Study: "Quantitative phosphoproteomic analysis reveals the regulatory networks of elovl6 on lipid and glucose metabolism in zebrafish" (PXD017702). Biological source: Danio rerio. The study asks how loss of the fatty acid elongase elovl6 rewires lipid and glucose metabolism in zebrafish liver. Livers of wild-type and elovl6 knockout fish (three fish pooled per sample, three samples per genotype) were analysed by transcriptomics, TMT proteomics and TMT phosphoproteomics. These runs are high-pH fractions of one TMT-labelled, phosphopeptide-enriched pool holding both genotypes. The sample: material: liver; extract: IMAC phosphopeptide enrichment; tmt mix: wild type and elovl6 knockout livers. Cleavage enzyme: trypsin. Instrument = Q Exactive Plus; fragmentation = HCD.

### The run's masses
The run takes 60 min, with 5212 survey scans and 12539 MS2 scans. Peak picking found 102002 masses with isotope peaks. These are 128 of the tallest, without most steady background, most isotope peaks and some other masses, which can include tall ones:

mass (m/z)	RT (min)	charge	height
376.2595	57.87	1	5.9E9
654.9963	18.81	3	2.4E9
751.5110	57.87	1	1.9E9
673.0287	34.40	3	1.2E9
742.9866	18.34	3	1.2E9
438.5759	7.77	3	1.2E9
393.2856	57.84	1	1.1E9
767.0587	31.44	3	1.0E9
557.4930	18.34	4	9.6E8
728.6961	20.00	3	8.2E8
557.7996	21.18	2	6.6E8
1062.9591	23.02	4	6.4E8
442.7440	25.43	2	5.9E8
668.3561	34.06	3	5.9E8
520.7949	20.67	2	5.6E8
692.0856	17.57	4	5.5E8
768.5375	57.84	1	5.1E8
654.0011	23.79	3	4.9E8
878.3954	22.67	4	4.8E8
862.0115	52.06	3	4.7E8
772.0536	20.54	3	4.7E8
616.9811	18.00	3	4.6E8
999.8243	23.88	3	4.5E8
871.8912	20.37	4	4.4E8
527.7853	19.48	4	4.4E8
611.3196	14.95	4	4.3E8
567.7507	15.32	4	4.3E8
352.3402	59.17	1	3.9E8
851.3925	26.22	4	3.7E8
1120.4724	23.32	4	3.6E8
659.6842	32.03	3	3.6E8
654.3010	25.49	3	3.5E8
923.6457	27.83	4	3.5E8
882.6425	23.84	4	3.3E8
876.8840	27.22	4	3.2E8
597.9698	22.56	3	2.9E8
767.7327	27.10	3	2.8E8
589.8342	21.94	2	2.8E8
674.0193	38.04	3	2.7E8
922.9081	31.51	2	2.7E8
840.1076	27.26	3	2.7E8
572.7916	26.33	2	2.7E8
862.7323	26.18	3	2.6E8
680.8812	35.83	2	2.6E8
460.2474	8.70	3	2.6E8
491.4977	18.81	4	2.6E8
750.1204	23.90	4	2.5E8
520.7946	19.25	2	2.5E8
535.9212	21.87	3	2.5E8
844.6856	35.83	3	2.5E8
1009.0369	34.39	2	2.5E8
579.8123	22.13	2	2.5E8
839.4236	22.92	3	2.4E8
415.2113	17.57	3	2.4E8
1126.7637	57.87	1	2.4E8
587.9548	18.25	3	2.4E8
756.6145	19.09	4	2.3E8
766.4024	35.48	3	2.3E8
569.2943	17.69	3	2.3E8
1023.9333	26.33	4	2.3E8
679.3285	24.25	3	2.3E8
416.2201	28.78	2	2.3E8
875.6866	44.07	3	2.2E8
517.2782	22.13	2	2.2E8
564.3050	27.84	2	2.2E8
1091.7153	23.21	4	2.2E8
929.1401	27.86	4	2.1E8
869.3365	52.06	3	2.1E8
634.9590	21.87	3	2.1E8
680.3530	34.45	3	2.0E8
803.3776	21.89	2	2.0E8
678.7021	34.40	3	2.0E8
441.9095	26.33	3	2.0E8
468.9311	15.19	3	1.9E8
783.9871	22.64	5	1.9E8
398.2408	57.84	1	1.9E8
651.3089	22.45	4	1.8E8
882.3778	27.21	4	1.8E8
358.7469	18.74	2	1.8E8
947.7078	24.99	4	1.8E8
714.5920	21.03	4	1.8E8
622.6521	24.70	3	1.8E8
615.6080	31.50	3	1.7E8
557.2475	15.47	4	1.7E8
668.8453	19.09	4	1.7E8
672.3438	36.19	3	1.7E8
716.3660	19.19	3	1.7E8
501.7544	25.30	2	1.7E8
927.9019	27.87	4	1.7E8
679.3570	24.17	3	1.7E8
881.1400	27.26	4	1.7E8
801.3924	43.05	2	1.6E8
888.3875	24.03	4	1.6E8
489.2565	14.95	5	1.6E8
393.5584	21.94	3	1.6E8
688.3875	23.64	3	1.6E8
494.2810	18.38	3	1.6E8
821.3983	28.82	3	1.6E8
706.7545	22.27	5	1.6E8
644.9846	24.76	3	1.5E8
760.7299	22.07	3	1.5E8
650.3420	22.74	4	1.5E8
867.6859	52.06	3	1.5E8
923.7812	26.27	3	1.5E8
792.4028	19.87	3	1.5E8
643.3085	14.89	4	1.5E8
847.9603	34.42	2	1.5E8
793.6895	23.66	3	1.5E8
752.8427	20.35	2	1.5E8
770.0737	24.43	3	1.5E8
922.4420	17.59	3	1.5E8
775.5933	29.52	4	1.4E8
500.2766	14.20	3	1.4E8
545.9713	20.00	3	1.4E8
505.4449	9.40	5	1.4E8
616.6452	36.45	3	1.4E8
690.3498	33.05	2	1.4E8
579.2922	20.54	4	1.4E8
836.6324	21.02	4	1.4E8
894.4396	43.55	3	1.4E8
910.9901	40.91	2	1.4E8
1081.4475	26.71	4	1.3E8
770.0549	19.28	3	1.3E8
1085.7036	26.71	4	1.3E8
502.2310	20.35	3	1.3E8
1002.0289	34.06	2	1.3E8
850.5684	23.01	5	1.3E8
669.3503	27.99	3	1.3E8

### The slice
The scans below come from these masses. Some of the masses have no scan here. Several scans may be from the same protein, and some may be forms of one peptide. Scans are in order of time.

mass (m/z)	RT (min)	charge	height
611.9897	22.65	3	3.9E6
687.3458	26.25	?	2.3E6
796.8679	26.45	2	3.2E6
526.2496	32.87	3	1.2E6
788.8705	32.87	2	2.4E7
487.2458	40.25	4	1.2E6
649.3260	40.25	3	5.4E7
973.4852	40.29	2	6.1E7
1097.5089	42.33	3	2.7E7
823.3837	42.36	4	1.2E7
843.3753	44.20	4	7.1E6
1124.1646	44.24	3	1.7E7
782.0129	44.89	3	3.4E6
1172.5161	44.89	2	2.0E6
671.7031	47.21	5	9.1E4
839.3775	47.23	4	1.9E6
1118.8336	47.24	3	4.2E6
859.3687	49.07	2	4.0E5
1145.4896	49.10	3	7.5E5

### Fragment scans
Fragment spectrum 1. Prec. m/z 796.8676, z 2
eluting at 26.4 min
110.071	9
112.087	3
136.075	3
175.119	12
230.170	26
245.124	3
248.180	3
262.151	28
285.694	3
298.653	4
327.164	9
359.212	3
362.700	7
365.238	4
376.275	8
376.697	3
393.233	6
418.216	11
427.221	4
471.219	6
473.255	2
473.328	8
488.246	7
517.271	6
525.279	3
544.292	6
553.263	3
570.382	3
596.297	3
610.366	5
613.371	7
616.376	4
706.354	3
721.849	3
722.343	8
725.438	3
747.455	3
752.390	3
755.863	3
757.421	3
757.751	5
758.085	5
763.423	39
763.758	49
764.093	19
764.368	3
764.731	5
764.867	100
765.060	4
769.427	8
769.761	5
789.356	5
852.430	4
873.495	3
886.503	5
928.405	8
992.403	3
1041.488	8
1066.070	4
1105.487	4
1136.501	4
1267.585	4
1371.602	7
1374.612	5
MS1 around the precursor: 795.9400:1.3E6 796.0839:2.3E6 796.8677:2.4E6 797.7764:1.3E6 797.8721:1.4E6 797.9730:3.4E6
First choice: [TMT6plex]-YC[Carbamidomethyl]M[Oxidation]EYIPESR (high)
Peak labels:
175.12 y1
262.15 y2
488.25 y4
393.23 b1
553.26 b2
992.40 b5
1105.49 b6
245.12 y2-NH3
471.22 y4-NH3
1136.50 y9-CH4SO
928.41 b5-CH4SO
1041.49 b6-CH4SO
1267.59 b8-CH4SO
365.24 a1
764.87 precursor-CH4SO^2
112.09 R-NH3 immonium
136.08 Y immonium
230.17 whole tag

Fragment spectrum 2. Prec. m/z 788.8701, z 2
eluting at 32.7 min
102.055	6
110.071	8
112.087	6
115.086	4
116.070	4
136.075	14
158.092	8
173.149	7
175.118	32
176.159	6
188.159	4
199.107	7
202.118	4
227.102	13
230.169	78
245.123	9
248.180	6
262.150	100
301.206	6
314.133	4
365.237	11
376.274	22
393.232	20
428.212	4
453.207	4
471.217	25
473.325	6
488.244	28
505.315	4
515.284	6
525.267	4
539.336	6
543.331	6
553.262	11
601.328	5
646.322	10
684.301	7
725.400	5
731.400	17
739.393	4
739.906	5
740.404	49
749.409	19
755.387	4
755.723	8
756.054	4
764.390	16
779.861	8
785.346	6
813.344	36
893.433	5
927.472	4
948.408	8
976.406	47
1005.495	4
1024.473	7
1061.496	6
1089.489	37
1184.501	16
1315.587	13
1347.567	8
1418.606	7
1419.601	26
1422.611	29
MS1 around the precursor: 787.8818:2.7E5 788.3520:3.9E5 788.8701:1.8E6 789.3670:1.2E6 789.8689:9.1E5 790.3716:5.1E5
Compared with scan 1, the neutral mass is about 16.00 Da lighter. The peaks in common include that scan's b1, b2, y1, y2 and y4. Shifted by that mass: scan 1's b5 to 976.41, b6 to 1089.49.
First choice: [TMT6plex]-YC[Carbamidomethyl]MEYIPESR (high)
Peak labels:
175.12 y1
262.15 y2
488.24 y4
601.33 y5
764.39 y6
893.43 y7
1024.47 y8
1184.50 y9
393.23 b1
553.26 b2
684.30 b3
813.34 b4
976.41 b5
1089.49 b6
1315.59 b8
158.09 y1-NH3
245.12 y2-NH3
471.22 y4-NH3
365.24 a1
525.27 a2
785.35 a4
948.41 a5
1061.50 a6
779.86 precursor-H2O^2
199.11 internal PE-CO
227.10 internal PE
314.13 internal PES
102.06 E immonium
112.09 R-NH3 immonium
136.08 Y immonium
230.17 whole tag

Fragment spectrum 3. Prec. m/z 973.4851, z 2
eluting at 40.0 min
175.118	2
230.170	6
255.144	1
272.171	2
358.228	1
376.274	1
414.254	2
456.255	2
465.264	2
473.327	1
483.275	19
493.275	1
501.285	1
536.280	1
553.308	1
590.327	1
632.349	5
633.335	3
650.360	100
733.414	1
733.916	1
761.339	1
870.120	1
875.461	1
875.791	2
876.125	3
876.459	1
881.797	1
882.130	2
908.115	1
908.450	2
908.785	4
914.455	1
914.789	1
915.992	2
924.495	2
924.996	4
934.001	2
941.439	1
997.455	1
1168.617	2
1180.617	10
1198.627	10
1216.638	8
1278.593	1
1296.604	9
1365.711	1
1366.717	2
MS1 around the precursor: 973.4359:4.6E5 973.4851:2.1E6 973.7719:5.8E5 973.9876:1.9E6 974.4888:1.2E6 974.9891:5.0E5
First choice: [TMT6plex]-PSS[Phospho]PTAFALDPPPSPR (fairly high)
Peak labels:
175.12 y1
272.17 y2
456.26 y4
553.31 y5
650.36 y6
1365.71 y13
414.25 b2
997.46 b7
1296.60 b10
255.14 y2-NH3
536.28 y5-NH3
632.35 y6-H2O
633.34 y6-NH3
483.28 b3-H3PO4
761.34 b5-H2O
1198.63 b10-H3PO4
1278.59 b10-H2O
924.50 precursor-H3PO4^2
230.17 whole tag
925.00 precursor-H3PO4^2 iso1
1366.72 y13 iso1

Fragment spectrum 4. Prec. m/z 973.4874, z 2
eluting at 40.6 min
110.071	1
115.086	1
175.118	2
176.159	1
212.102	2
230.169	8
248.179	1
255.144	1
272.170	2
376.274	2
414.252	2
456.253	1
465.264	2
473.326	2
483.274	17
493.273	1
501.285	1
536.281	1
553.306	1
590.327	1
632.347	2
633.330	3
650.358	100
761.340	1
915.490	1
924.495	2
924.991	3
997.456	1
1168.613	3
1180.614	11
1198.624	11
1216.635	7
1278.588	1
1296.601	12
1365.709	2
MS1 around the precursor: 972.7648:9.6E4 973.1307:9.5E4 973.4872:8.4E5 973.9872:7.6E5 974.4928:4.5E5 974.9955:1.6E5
The same precursor as scan 3. The peaks in common include that scan's b7, b10, y1, y2, y4, y5, y6 and y13.
First choice: [TMT6plex]-PSS[Phospho]PTAFALDPPPSPR (fairly high)
Peak labels:
175.12 y1
272.17 y2
456.25 y4
553.31 y5
650.36 y6
1365.71 y13
414.25 b2
997.46 b7
1296.60 b10
255.14 y2-NH3
536.28 y5-NH3
632.35 y6-H2O
633.33 y6-NH3
483.27 b3-H3PO4
761.34 b5-H2O
1198.62 b10-H3PO4
1278.59 b10-H2O
924.50 precursor-H3PO4^2
230.17 whole tag
924.99 precursor-H3PO4^2 iso1

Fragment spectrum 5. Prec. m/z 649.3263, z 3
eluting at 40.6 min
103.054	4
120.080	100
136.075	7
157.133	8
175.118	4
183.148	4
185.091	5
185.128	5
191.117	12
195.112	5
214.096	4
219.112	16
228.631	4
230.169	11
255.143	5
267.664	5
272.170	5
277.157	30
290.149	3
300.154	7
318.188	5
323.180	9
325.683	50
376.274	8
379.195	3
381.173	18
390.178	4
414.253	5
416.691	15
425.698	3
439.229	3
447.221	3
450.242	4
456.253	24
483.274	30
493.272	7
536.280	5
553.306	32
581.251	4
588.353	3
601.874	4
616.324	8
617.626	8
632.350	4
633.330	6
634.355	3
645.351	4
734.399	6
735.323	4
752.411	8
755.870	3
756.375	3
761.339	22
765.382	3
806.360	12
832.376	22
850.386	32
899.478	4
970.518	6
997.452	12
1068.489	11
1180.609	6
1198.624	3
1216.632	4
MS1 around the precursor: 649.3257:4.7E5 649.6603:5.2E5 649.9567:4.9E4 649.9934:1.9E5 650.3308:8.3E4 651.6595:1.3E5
The same neutral mass as scan 3, at another charge. The peaks in common include that scan's b2, b7, y1, y2, y4 and y5.
First choice: [TMT6plex]-PSS[Phospho]PTAFALDPPPSPR (high)
Peak labels:
175.12 y1
272.17 y2
456.25 y4
228.63 y4^2
553.31 y5
277.16 y5^2
325.68 y6^2
765.38 y7
414.25 b2
581.25 b3
850.39 b6
997.45 b7
1068.49 b8
255.14 y2-NH3
439.23 y4-NH3
536.28 y5-NH3
632.35 y6-H2O
633.33 y6-NH3
483.27 b3-H3PO4
761.34 b5-H2O
752.41 b6-H3PO4
832.38 b6-H2O
899.48 b7-H3PO4
970.52 b8-H3PO4
1198.62 b10-H3PO4
157.13 internal AL-CO
185.09 internal PS
185.13 internal AL
191.12 internal AF-CO
195.11 internal PP
219.11 internal AF
290.15 internal AFA
300.15 internal ALD
379.20 internal PPPS
447.22 internal FALD
120.08 F immonium
230.17 whole tag

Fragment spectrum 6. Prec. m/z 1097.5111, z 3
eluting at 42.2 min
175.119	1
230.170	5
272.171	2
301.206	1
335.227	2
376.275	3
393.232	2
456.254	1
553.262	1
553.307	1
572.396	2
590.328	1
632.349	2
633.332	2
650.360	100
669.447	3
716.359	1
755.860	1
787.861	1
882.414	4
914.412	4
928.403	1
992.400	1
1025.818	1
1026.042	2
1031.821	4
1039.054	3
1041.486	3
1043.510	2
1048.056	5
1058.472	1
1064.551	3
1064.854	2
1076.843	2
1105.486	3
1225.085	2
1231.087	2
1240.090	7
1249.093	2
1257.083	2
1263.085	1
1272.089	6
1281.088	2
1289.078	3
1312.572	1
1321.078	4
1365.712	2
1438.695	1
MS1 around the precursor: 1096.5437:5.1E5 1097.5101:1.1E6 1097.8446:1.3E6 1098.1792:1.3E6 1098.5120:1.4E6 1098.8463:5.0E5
Compared with scan 4, this peptide measures about 1344.55 Da heavier. Shared peaks include that scan's y1, y2, y4, y5, y6 and y13.
First choice: [TMT6plex]-YC[Carbamidomethyl]M[Oxidation]EYIPESRPSS[Phospho]PTAFALDPPPSPR (medium); else [TMT6plex]-YC[Carbamidomethyl]M[Oxidation]EYIPESRPS[Phospho]SPTAFALDPPPSPR (very low)
Localization is not certain.
Peak labels for the leading candidate:
175.12 y1
272.17 y2
456.25 y4
553.31 y5
650.36 y6
1365.71 y13
393.23 b1
553.26 b2
992.40 b5
1105.49 b6
787.86 b10^2
1321.08 b20^2
632.35 y6-H2O
633.33 y6-NH3
928.40 b5-CH4SO
1041.49 b6-CH4SO
914.41 b13-H3PO4^2
1272.09 b20-H3PO4^2
1312.57 b20-NH3^2
1064.85 precursor-H3PO4^3
230.17 whole tag

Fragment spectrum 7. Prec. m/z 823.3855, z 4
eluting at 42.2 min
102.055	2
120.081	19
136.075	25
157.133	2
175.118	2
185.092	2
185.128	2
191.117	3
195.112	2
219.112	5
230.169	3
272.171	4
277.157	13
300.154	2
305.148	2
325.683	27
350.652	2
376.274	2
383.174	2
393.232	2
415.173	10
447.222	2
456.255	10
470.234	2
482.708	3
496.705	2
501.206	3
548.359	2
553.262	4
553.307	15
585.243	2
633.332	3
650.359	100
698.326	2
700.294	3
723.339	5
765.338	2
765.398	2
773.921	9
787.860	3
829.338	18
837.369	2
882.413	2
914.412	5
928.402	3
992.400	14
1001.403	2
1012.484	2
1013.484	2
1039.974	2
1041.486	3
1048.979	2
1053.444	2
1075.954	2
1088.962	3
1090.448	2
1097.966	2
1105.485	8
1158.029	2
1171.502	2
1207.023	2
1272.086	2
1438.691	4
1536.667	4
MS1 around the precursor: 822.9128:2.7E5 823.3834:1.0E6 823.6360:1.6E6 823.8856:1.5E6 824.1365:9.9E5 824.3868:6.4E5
Compared with scan 4, the neutral mass is about 1344.55 Da heavier. Recurring here: that scan's y1, y2, y4, y5 and y6.
First choice: [TMT6plex]-YC[Carbamidomethyl]M[Oxidation]EYIPESRPSS[Phospho]PTAFALDPPPSPR (medium); else [TMT6plex]-YC[Carbamidomethyl]M[Oxidation]EYIPESRPS[Phospho]SPTAFALDPPPSPR (very low)
Localization is not certain.
Peak labels for the leading candidate:
175.12 y1
272.17 y2
456.26 y4
553.31 y5
277.16 y5^2
650.36 y6
325.68 y6^2
393.23 b1
553.26 b2
700.29 b3
829.34 b4
992.40 b5
1105.49 b6
787.86 b10^2
1097.97 b16^2
1171.50 b17^2
1207.02 b18^2
633.33 y6-NH3
765.34 b4-CH4SO
928.40 b5-CH4SO
1041.49 b6-CH4SO
914.41 b13-H3PO4^2
1053.44 b15-H2O^2
1048.98 b16-H3PO4^2
1088.96 b16-H2O^2
1158.03 b18-H3PO4^2
1272.09 b20-H3PO4^2
157.13 internal AL-CO
185.09 internal PS
185.13 internal AL
191.12 internal AF-CO
195.11 internal PP
219.11 internal AF
300.15 internal ALD
447.22 internal FALD
470.23 internal PESR
102.06 E immonium
120.08 F immonium
136.08 Y immonium
230.17 whole tag

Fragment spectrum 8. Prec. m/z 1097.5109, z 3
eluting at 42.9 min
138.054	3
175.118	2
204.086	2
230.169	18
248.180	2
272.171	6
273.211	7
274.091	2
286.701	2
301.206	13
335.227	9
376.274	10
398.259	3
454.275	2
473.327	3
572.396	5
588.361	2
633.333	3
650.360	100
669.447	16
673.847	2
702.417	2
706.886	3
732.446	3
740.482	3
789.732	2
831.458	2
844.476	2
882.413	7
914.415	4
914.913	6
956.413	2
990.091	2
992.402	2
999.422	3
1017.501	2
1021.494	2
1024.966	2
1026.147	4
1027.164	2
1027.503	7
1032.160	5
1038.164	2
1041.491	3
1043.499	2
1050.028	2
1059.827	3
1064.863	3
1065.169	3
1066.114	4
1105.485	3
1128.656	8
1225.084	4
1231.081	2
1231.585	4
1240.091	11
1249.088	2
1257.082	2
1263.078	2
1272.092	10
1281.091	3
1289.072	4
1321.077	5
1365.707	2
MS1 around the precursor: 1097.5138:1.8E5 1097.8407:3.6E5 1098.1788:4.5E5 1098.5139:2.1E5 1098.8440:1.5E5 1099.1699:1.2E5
Against scan 4, the neutral mass is about 1344.55 Da heavier. The peaks in common include scan 4's y1, y2, y6 and y13.
First choice: [TMT6plex]-YC[Carbamidomethyl]M[Oxidation]EYIPESRPSS[Phospho]PTAFALDPPPSPR (medium); else [TMT6plex]-YC[Carbamidomethyl]M[Oxidation]EYIPES[Phospho]RPSSPTAFALDPPPSPR (very low); else [TMT6plex]-YC[Carbamidomethyl]M[Oxidation]EYIPESRPS[Phospho]SPTAFALDPPPSPR (very low)
Localization is not certain.
Peak labels for the leading candidate:
175.12 y1
272.17 y2
650.36 y6
1365.71 y13
1231.59 y22^2
992.40 b5
1105.49 b6
1321.08 b20^2
633.33 y6-NH3
1041.49 b6-CH4SO
914.42 b13-H3PO4^2
1272.09 b20-H3PO4^2
230.17 whole tag
914.91 b13-H3PO4^2 iso1

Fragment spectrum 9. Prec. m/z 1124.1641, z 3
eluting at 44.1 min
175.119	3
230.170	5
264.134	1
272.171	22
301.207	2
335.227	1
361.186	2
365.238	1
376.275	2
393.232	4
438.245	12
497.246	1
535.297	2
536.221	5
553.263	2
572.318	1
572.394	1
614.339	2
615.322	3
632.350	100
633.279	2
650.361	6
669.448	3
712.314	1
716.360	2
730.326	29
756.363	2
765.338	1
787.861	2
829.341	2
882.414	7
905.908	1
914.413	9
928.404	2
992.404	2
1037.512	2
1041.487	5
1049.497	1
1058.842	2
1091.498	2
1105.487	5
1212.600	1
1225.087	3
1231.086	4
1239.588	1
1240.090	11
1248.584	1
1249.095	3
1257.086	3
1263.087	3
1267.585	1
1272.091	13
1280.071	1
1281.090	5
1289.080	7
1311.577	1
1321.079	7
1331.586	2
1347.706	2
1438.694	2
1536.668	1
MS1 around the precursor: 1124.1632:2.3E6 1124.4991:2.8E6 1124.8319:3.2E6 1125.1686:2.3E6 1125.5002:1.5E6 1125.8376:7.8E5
Compared with scan 1, the neutral mass is about 1777.75 Da heavier. The peaks in common include that scan's b1, b2, b5, b6 and y1.
First choice: [TMT6plex]-YC[Carbamidomethyl]M[Oxidation]EYIPESRPSS[Phospho]PTAFALDPPPS[Phospho]PR (fairly high); else [TMT6plex]-YC[Carbamidomethyl]M[Oxidation]EYIPESRPS[Phospho]SPTAFALDPPPS[Phospho]PR (very low)
Localization is not certain.
Peak labels for the leading candidate:
175.12 y1
272.17 y2
536.22 y4
633.28 y5
730.33 y6
393.23 b1
553.26 b2
829.34 b4
992.40 b5
1105.49 b6
1331.59 b8
787.86 b10^2
1321.08 b20^2
438.25 y4-H3PO4
535.30 y5-H3PO4
632.35 y6-H3PO4
712.31 y6-H2O
1347.71 y13-H3PO4
765.34 b4-CH4SO
928.40 b5-CH4SO
1041.49 b6-CH4SO
1267.59 b8-CH4SO
914.41 b13-H3PO4^2
1272.09 b20-H3PO4^2
365.24 a1
1091.50 precursor-H3PO4^3
230.17 whole tag

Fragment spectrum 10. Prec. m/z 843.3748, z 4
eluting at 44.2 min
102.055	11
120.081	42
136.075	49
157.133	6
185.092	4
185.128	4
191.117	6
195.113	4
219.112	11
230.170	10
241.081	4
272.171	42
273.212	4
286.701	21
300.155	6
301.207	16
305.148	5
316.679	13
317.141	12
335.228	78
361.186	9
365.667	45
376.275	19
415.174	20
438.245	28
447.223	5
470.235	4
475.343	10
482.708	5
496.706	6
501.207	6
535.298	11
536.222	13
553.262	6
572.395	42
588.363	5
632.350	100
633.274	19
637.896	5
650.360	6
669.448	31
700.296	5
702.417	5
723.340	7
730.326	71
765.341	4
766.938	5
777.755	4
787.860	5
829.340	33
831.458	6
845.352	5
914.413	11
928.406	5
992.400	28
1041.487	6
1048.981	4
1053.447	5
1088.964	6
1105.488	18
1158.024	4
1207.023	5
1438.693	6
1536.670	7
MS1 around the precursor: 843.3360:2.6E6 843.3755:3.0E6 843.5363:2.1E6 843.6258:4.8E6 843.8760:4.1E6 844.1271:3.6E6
Same neutral mass as scan 9, in a different charge state and at about the same time. Shared peaks include scan 9's b4, b5, b6, b10^2, y2, y4, y5 and y6.
First choice: [TMT6plex]-YC[Carbamidomethyl]M[Oxidation]EYIPESRPSS[Phospho]PTAFALDPPPS[Phospho]PR (medium); else [TMT6plex]-YC[Carbamidomethyl]M[Oxidation]EYIPESRPS[Phospho]SPTAFALDPPPS[Phospho]PR (very low)
Localization is not certain.
Peak labels for the leading candidate:
272.17 y2
536.22 y4
633.27 y5
317.14 y5^2
730.33 y6
365.67 y6^2
845.35 y7
723.34 y13^2
553.26 b2
700.30 b3
829.34 b4
992.40 b5
1105.49 b6
787.86 b10^2
1207.02 b18^2
438.25 y4-H3PO4
535.30 y5-H3PO4
632.35 y6-H3PO4
316.68 y6-H3PO4^2
765.34 b4-CH4SO
928.41 b5-CH4SO
1041.49 b6-CH4SO
914.41 b13-H3PO4^2
1053.45 b15-H2O^2
1048.98 b16-H3PO4^2
1088.96 b16-H2O^2
1158.02 b18-H3PO4^2
157.13 internal AL-CO
185.09 internal PS
185.13 internal AL
191.12 internal AF-CO
195.11 internal PP
219.11 internal AF
300.16 internal ALD
447.22 internal FALD
470.24 internal PESR
102.06 E immonium
120.08 F immonium
136.08 Y immonium
230.17 whole tag

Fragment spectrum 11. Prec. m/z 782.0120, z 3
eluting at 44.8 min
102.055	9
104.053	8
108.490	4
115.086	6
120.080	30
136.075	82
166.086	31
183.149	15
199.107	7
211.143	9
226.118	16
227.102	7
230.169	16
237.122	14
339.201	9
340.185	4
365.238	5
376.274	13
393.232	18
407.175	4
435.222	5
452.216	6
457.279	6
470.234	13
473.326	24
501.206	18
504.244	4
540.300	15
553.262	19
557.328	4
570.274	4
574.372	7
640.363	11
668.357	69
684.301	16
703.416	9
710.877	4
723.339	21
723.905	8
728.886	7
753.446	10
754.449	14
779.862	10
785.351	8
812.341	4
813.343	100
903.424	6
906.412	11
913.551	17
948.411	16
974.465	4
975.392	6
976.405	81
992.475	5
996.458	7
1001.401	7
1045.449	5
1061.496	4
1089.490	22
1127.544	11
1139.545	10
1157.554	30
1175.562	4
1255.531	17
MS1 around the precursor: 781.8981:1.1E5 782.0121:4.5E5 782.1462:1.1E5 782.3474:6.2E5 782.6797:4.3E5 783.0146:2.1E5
Relative to scan 2, the neutral mass is about 767.29 Da heavier. Shared peaks include scan 2's b1, b2, b3, b4, b5 and b6. Shifted by that mass: scan 2's y4 to 1255.53 (y11 here).
First choice: [TMT6plex]-YC[Carbamidomethyl]MEYIPESRPSS[Phospho]PTAF (fairly high); else [TMT6plex]-YC[Carbamidomethyl]MEYIPESRPS[Phospho]SPTAF (very low)
Localization is not certain.
Peak labels for the leading candidate:
166.09 y1
237.12 y2
435.22 y4
1255.53 y11
393.23 b1
553.26 b2
684.30 b3
813.34 b4
976.41 b5
1089.49 b6
779.86 b10^2
504.24 y5-H3PO4
1157.55 y11-H3PO4
906.41 b13-H3PO4^2
1045.45 b15-H2O^2
365.24 a1
785.35 a4
948.41 a5
1061.50 a6
183.15 internal IP-CO
199.11 internal PT
211.14 internal IP
227.10 internal PE
340.19 internal IPE
470.23 internal PESR
102.06 E immonium
104.05 M immonium
120.08 F immonium
136.08 Y immonium
230.17 whole tag

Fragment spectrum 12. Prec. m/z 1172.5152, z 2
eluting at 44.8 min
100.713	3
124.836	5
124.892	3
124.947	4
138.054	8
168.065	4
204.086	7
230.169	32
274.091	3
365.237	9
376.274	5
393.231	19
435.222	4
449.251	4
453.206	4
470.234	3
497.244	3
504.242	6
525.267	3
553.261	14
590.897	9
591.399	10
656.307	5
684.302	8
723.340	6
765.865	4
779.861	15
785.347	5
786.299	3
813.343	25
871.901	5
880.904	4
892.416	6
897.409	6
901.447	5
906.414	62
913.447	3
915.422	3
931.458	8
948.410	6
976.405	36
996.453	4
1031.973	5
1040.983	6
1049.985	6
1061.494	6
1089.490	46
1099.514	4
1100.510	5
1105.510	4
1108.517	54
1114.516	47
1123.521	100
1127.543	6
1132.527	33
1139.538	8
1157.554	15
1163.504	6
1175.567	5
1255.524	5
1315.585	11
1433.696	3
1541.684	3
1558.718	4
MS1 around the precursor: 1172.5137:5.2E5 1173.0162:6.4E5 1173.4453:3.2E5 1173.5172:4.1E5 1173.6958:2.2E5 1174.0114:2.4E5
Same neutral mass as scan 11, at another charge and at about the same time. The peaks in common include scan 11's b2, b3, b4, b5, b6, b10^2, y4 and y11.
First choice: [TMT6plex]-YC[Carbamidomethyl]MEYIPESRPSS[Phospho]PTAF (high)
Peak labels:
435.22 y4
786.30 y7
1255.52 y11
393.23 b1
553.26 b2
684.30 b3
813.34 b4
976.41 b5
1089.49 b6
1315.59 b8
1558.72 b10
779.86 b10^2
871.90 b12^2
504.24 y5-H3PO4
931.46 y9-H3PO4
1157.55 y11-H3PO4
1433.70 y13-H3PO4
1541.68 b10-NH3
906.41 b13-H3PO4^2
1040.98 b16-H3PO4^2
365.24 a1
525.27 a2
656.31 a3
785.35 a4
948.41 a5
1061.49 a6
1123.52 precursor-H3PO4^2
1163.50 precursor-H2O^2
470.23 internal PESR
230.17 whole tag

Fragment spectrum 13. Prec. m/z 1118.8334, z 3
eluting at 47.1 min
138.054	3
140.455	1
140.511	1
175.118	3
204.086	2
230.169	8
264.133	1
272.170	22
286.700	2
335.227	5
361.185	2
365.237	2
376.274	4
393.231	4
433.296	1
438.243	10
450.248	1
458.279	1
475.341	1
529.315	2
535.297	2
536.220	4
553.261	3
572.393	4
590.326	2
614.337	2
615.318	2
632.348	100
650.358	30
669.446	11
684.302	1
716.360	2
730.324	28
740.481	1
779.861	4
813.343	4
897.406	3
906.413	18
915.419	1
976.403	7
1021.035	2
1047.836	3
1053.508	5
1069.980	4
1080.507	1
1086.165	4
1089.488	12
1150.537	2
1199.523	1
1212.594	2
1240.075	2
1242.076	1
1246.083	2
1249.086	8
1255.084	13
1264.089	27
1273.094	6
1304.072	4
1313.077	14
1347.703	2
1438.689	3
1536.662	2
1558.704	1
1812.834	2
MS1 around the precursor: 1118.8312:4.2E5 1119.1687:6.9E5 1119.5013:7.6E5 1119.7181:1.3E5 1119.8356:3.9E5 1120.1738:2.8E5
Relative to scan 9, the neutral mass is about 15.99 Da lighter. The peaks in common include scan 9's b1, b2, y1, y2, y4 and y6. Shifted by that mass, divided by the ion's charge: that scan's b4 to 813.34, b5 to 976.40, b6 to 1089.49, b10^2 to 779.86, b20^2 to 1313.08.
First choice: [TMT6plex]-YC[Carbamidomethyl]MEYIPESRPSS[Phospho]PTAFALDPPPS[Phospho]PR (fairly high); else [TMT6plex]-YC[Carbamidomethyl]MEYIPESRPS[Phospho]SPTAFALDPPPS[Phospho]PR (very low)
Localization is not certain.
Peak labels for the leading candidate:
175.12 y1
272.17 y2
536.22 y4
730.32 y6
393.23 b1
553.26 b2
684.30 b3
813.34 b4
976.40 b5
1089.49 b6
1558.70 b10
779.86 b10^2
1313.08 b20^2
438.24 y4-H3PO4
535.30 y5-H3PO4
632.35 y6-H3PO4
1347.70 y13-H3PO4
906.41 b13-H3PO4^2
1264.09 b20-H3PO4^2
1304.07 b20-H2O^2
365.24 a1
1086.17 precursor-H3PO4^3
230.17 whole tag

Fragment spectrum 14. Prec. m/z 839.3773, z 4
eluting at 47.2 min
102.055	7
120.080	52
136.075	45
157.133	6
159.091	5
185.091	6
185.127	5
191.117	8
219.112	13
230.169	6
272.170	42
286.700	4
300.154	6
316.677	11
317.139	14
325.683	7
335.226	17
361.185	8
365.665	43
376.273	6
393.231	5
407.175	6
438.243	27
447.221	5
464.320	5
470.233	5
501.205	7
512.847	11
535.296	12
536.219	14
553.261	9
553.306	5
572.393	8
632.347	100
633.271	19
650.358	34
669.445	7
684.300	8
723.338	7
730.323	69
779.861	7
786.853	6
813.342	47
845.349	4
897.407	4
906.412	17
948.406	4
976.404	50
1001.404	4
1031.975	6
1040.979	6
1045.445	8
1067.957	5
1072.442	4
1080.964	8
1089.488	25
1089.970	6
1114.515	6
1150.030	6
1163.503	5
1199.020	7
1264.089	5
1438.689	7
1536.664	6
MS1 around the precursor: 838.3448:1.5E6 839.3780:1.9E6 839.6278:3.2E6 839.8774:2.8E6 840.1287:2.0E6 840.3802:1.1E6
Same neutral mass as scan 13, at another charge and at about the same time. The peaks in common include that scan's b3, b4, b5, b6, b10^2, y2, y4 and y6.
First choice: [TMT6plex]-YC[Carbamidomethyl]MEYIPESRPSS[Phospho]PTAFALDPPPS[Phospho]PR (medium); else [TMT6plex]-YC[Carbamidomethyl]MEYIPESRPS[Phospho]SPTAFALDPPPS[Phospho]PR (very low)
Localization is not certain.
Peak labels for the leading candidate:
272.17 y2
536.22 y4
633.27 y5
317.14 y5^2
730.32 y6
365.67 y6^2
845.35 y7
723.34 y13^2
393.23 b1
553.26 b2
684.30 b3
813.34 b4
976.40 b5
1089.49 b6
779.86 b10^2
1089.97 b16^2
1163.50 b17^2
1199.02 b18^2
438.24 y4-H3PO4
535.30 y5-H3PO4
632.35 y6-H3PO4
316.68 y6-H3PO4^2
906.41 b13-H3PO4^2
1045.45 b15-H2O^2
1040.98 b16-H3PO4^2
1080.96 b16-H2O^2
1114.52 b17-H3PO4^2
1150.03 b18-H3PO4^2
1264.09 b20-H3PO4^2
948.41 a5
157.13 internal AL-CO
185.09 internal PS
185.13 internal AL
191.12 internal AF-CO
219.11 internal AF
300.15 internal ALD
447.22 internal FALD
470.23 internal PESR
102.06 E immonium
120.08 F immonium
136.08 Y immonium
230.17 whole tag

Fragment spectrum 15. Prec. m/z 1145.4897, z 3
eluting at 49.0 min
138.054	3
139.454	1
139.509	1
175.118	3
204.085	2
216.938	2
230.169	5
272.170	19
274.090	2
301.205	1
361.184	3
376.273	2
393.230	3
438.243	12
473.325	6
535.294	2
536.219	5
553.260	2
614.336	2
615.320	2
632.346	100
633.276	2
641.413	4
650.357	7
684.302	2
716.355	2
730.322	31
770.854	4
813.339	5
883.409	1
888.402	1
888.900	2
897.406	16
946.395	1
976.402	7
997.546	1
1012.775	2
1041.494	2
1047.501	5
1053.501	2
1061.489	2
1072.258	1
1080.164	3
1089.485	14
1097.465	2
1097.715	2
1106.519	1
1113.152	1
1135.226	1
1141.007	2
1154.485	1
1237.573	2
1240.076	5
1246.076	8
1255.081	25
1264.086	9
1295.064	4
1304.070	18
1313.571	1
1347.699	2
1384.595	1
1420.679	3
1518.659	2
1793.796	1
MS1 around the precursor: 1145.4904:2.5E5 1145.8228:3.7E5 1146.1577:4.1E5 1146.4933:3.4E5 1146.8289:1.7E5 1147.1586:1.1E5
Compared with scan 13, the neutral mass is about 79.97 Da heavier. Recurring here: scan 13's b3, b4, b5, b6, y1, y2, y4 and y6.
First choice: [TMT6plex]-YC[Carbamidomethyl]MEYIPES[Phospho]RPSS[Phospho]PTAFALDPPPS[Phospho]PR (medium); else [TMT6plex]-YC[Carbamidomethyl]MEYIPES[Phospho]RPS[Phospho]SPTAFALDPPPS[Phospho]PR (very low)
Localization is not certain.
Peak labels for the leading candidate:
175.12 y1
272.17 y2
536.22 y4
633.28 y5
730.32 y6
393.23 b1
553.26 b2
684.30 b3
813.34 b4
976.40 b5
1089.49 b6
438.24 y4-H3PO4
535.29 y5-H3PO4
632.35 y6-H3PO4
1347.70 y13-H3PO4
1384.60 b9-H3PO4
770.85 b10-H3PO4^2
946.40 b13-H3PO4^2
1154.49 b17-H3PO4^2
1304.07 b20-H3PO4^2
1061.49 a6
230.17 whole tag

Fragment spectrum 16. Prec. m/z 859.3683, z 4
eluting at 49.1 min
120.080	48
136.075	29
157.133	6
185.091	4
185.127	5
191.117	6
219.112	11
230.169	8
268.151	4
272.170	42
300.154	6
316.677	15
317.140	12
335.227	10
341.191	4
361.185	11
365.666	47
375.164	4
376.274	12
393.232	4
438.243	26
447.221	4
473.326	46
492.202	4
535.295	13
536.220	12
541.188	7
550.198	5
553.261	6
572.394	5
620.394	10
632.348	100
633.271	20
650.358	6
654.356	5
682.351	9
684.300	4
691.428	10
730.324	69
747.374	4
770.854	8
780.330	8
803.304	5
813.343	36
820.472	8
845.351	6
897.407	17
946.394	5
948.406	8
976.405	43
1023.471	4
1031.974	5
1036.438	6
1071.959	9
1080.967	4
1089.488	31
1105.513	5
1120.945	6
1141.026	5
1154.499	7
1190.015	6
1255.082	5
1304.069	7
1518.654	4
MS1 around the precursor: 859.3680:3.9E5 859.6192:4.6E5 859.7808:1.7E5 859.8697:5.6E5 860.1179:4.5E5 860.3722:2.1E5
Compared with scan 13, the neutral mass is about 79.97 Da heavier. The peaks in common include scan 13's b2, b3, b4, b5, b6, y2, y4 and y6.
First choice: [TMT6plex]-YC[Carbamidomethyl]MEYIPES[Phospho]RPSS[Phospho]PTAFALDPPPS[Phospho]PR (medium); else [TMT6plex]-YC[Carbamidomethyl]MEYIPES[Phospho]RPS[Phospho]SPTAFALDPPPS[Phospho]PR (very low); else [TMT6plex]-YC[Carbamidomethyl]MEYIPESRPS[Phospho]S[Phospho]PTAFALDPPPS[Phospho]PR (very low)
Localization is not certain.
Peak labels for the leading candidate:
272.17 y2
536.22 y4
633.27 y5
317.14 y5^2
730.32 y6
365.67 y6^2
845.35 y7
393.23 b1
553.26 b2
684.30 b3
813.34 b4
976.41 b5
1089.49 b6
341.19 y3-H3PO4
438.24 y4-H3PO4
535.30 y5-H3PO4
268.15 y5-H3PO4^2
632.35 y6-H3PO4
316.68 y6-H3PO4^2
747.37 y7-H3PO4
770.85 b10-H3PO4^2
946.39 b13-H3PO4^2
1080.97 b16-H3PO4^2
1120.95 b16-H2O^2
1154.50 b17-H3PO4^2
1190.02 b18-H3PO4^2
1304.07 b20-H3PO4^2
948.41 a5
157.13 internal AL-CO
185.09 internal PS
185.13 internal AL
191.12 internal AF-CO
219.11 internal AF
300.15 internal ALD
447.22 internal FALD
550.20 internal PES[Phospho]R
120.08 F immonium
136.08 Y immonium
230.17 whole tag

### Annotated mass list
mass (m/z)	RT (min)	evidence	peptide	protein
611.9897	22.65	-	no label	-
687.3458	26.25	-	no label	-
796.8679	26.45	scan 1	[TMT6plex]-YC[Carbamidomethyl]M[Oxidation]EYIPESR	hal
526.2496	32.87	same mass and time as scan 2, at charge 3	[TMT6plex]-YC[Carbamidomethyl]MEYIPESR	hal
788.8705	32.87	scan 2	[TMT6plex]-YC[Carbamidomethyl]MEYIPESR	hal
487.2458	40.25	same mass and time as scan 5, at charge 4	[TMT6plex]-PSS[Phospho]PTAFALDPPPSPR	hal
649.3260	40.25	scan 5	[TMT6plex]-PSS[Phospho]PTAFALDPPPSPR	hal
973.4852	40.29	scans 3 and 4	[TMT6plex]-PSS[Phospho]PTAFALDPPPSPR	hal
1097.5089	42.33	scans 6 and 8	[TMT6plex]-YC[Carbamidomethyl]M[Oxidation]EYIPESRPSS[Phospho]PTAFALDPPPSPR (site uncertain)	hal
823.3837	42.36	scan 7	[TMT6plex]-YC[Carbamidomethyl]M[Oxidation]EYIPESRPSS[Phospho]PTAFALDPPPSPR (site uncertain)	hal
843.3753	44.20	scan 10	[TMT6plex]-YC[Carbamidomethyl]M[Oxidation]EYIPESRPSS[Phospho]PTAFALDPPPS[Phospho]PR (site uncertain)	hal
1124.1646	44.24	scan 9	[TMT6plex]-YC[Carbamidomethyl]M[Oxidation]EYIPESRPSS[Phospho]PTAFALDPPPS[Phospho]PR (site uncertain)	hal
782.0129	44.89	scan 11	[TMT6plex]-YC[Carbamidomethyl]MEYIPESRPSS[Phospho]PTAF (site uncertain)	hal
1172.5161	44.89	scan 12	[TMT6plex]-YC[Carbamidomethyl]MEYIPESRPSS[Phospho]PTAF	hal
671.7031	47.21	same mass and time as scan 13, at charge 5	[TMT6plex]-YC[Carbamidomethyl]MEYIPESRPSS[Phospho]PTAFALDPPPS[Phospho]PR (site uncertain)	hal
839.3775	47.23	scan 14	[TMT6plex]-YC[Carbamidomethyl]MEYIPESRPSS[Phospho]PTAFALDPPPS[Phospho]PR (site uncertain)	hal
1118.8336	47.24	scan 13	[TMT6plex]-YC[Carbamidomethyl]MEYIPESRPSS[Phospho]PTAFALDPPPS[Phospho]PR (site uncertain)	hal
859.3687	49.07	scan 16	[TMT6plex]-YC[Carbamidomethyl]MEYIPES[Phospho]RPSS[Phospho]PTAFALDPPPS[Phospho]PR (site uncertain)	hal
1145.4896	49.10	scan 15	[TMT6plex]-YC[Carbamidomethyl]MEYIPES[Phospho]RPSS[Phospho]PTAFALDPPPS[Phospho]PR (site uncertain)	hal

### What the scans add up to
- Scans 1, 2, 3, 4, 5, 6, 7, 8, 9, 10, 11, 12, 13, 14, 15 and 16: 4 peptides of Histidine ammonia-lyase isoform X1 (hal, A0AC58IU14). These scans cover residues 683-708 of its 714 residues.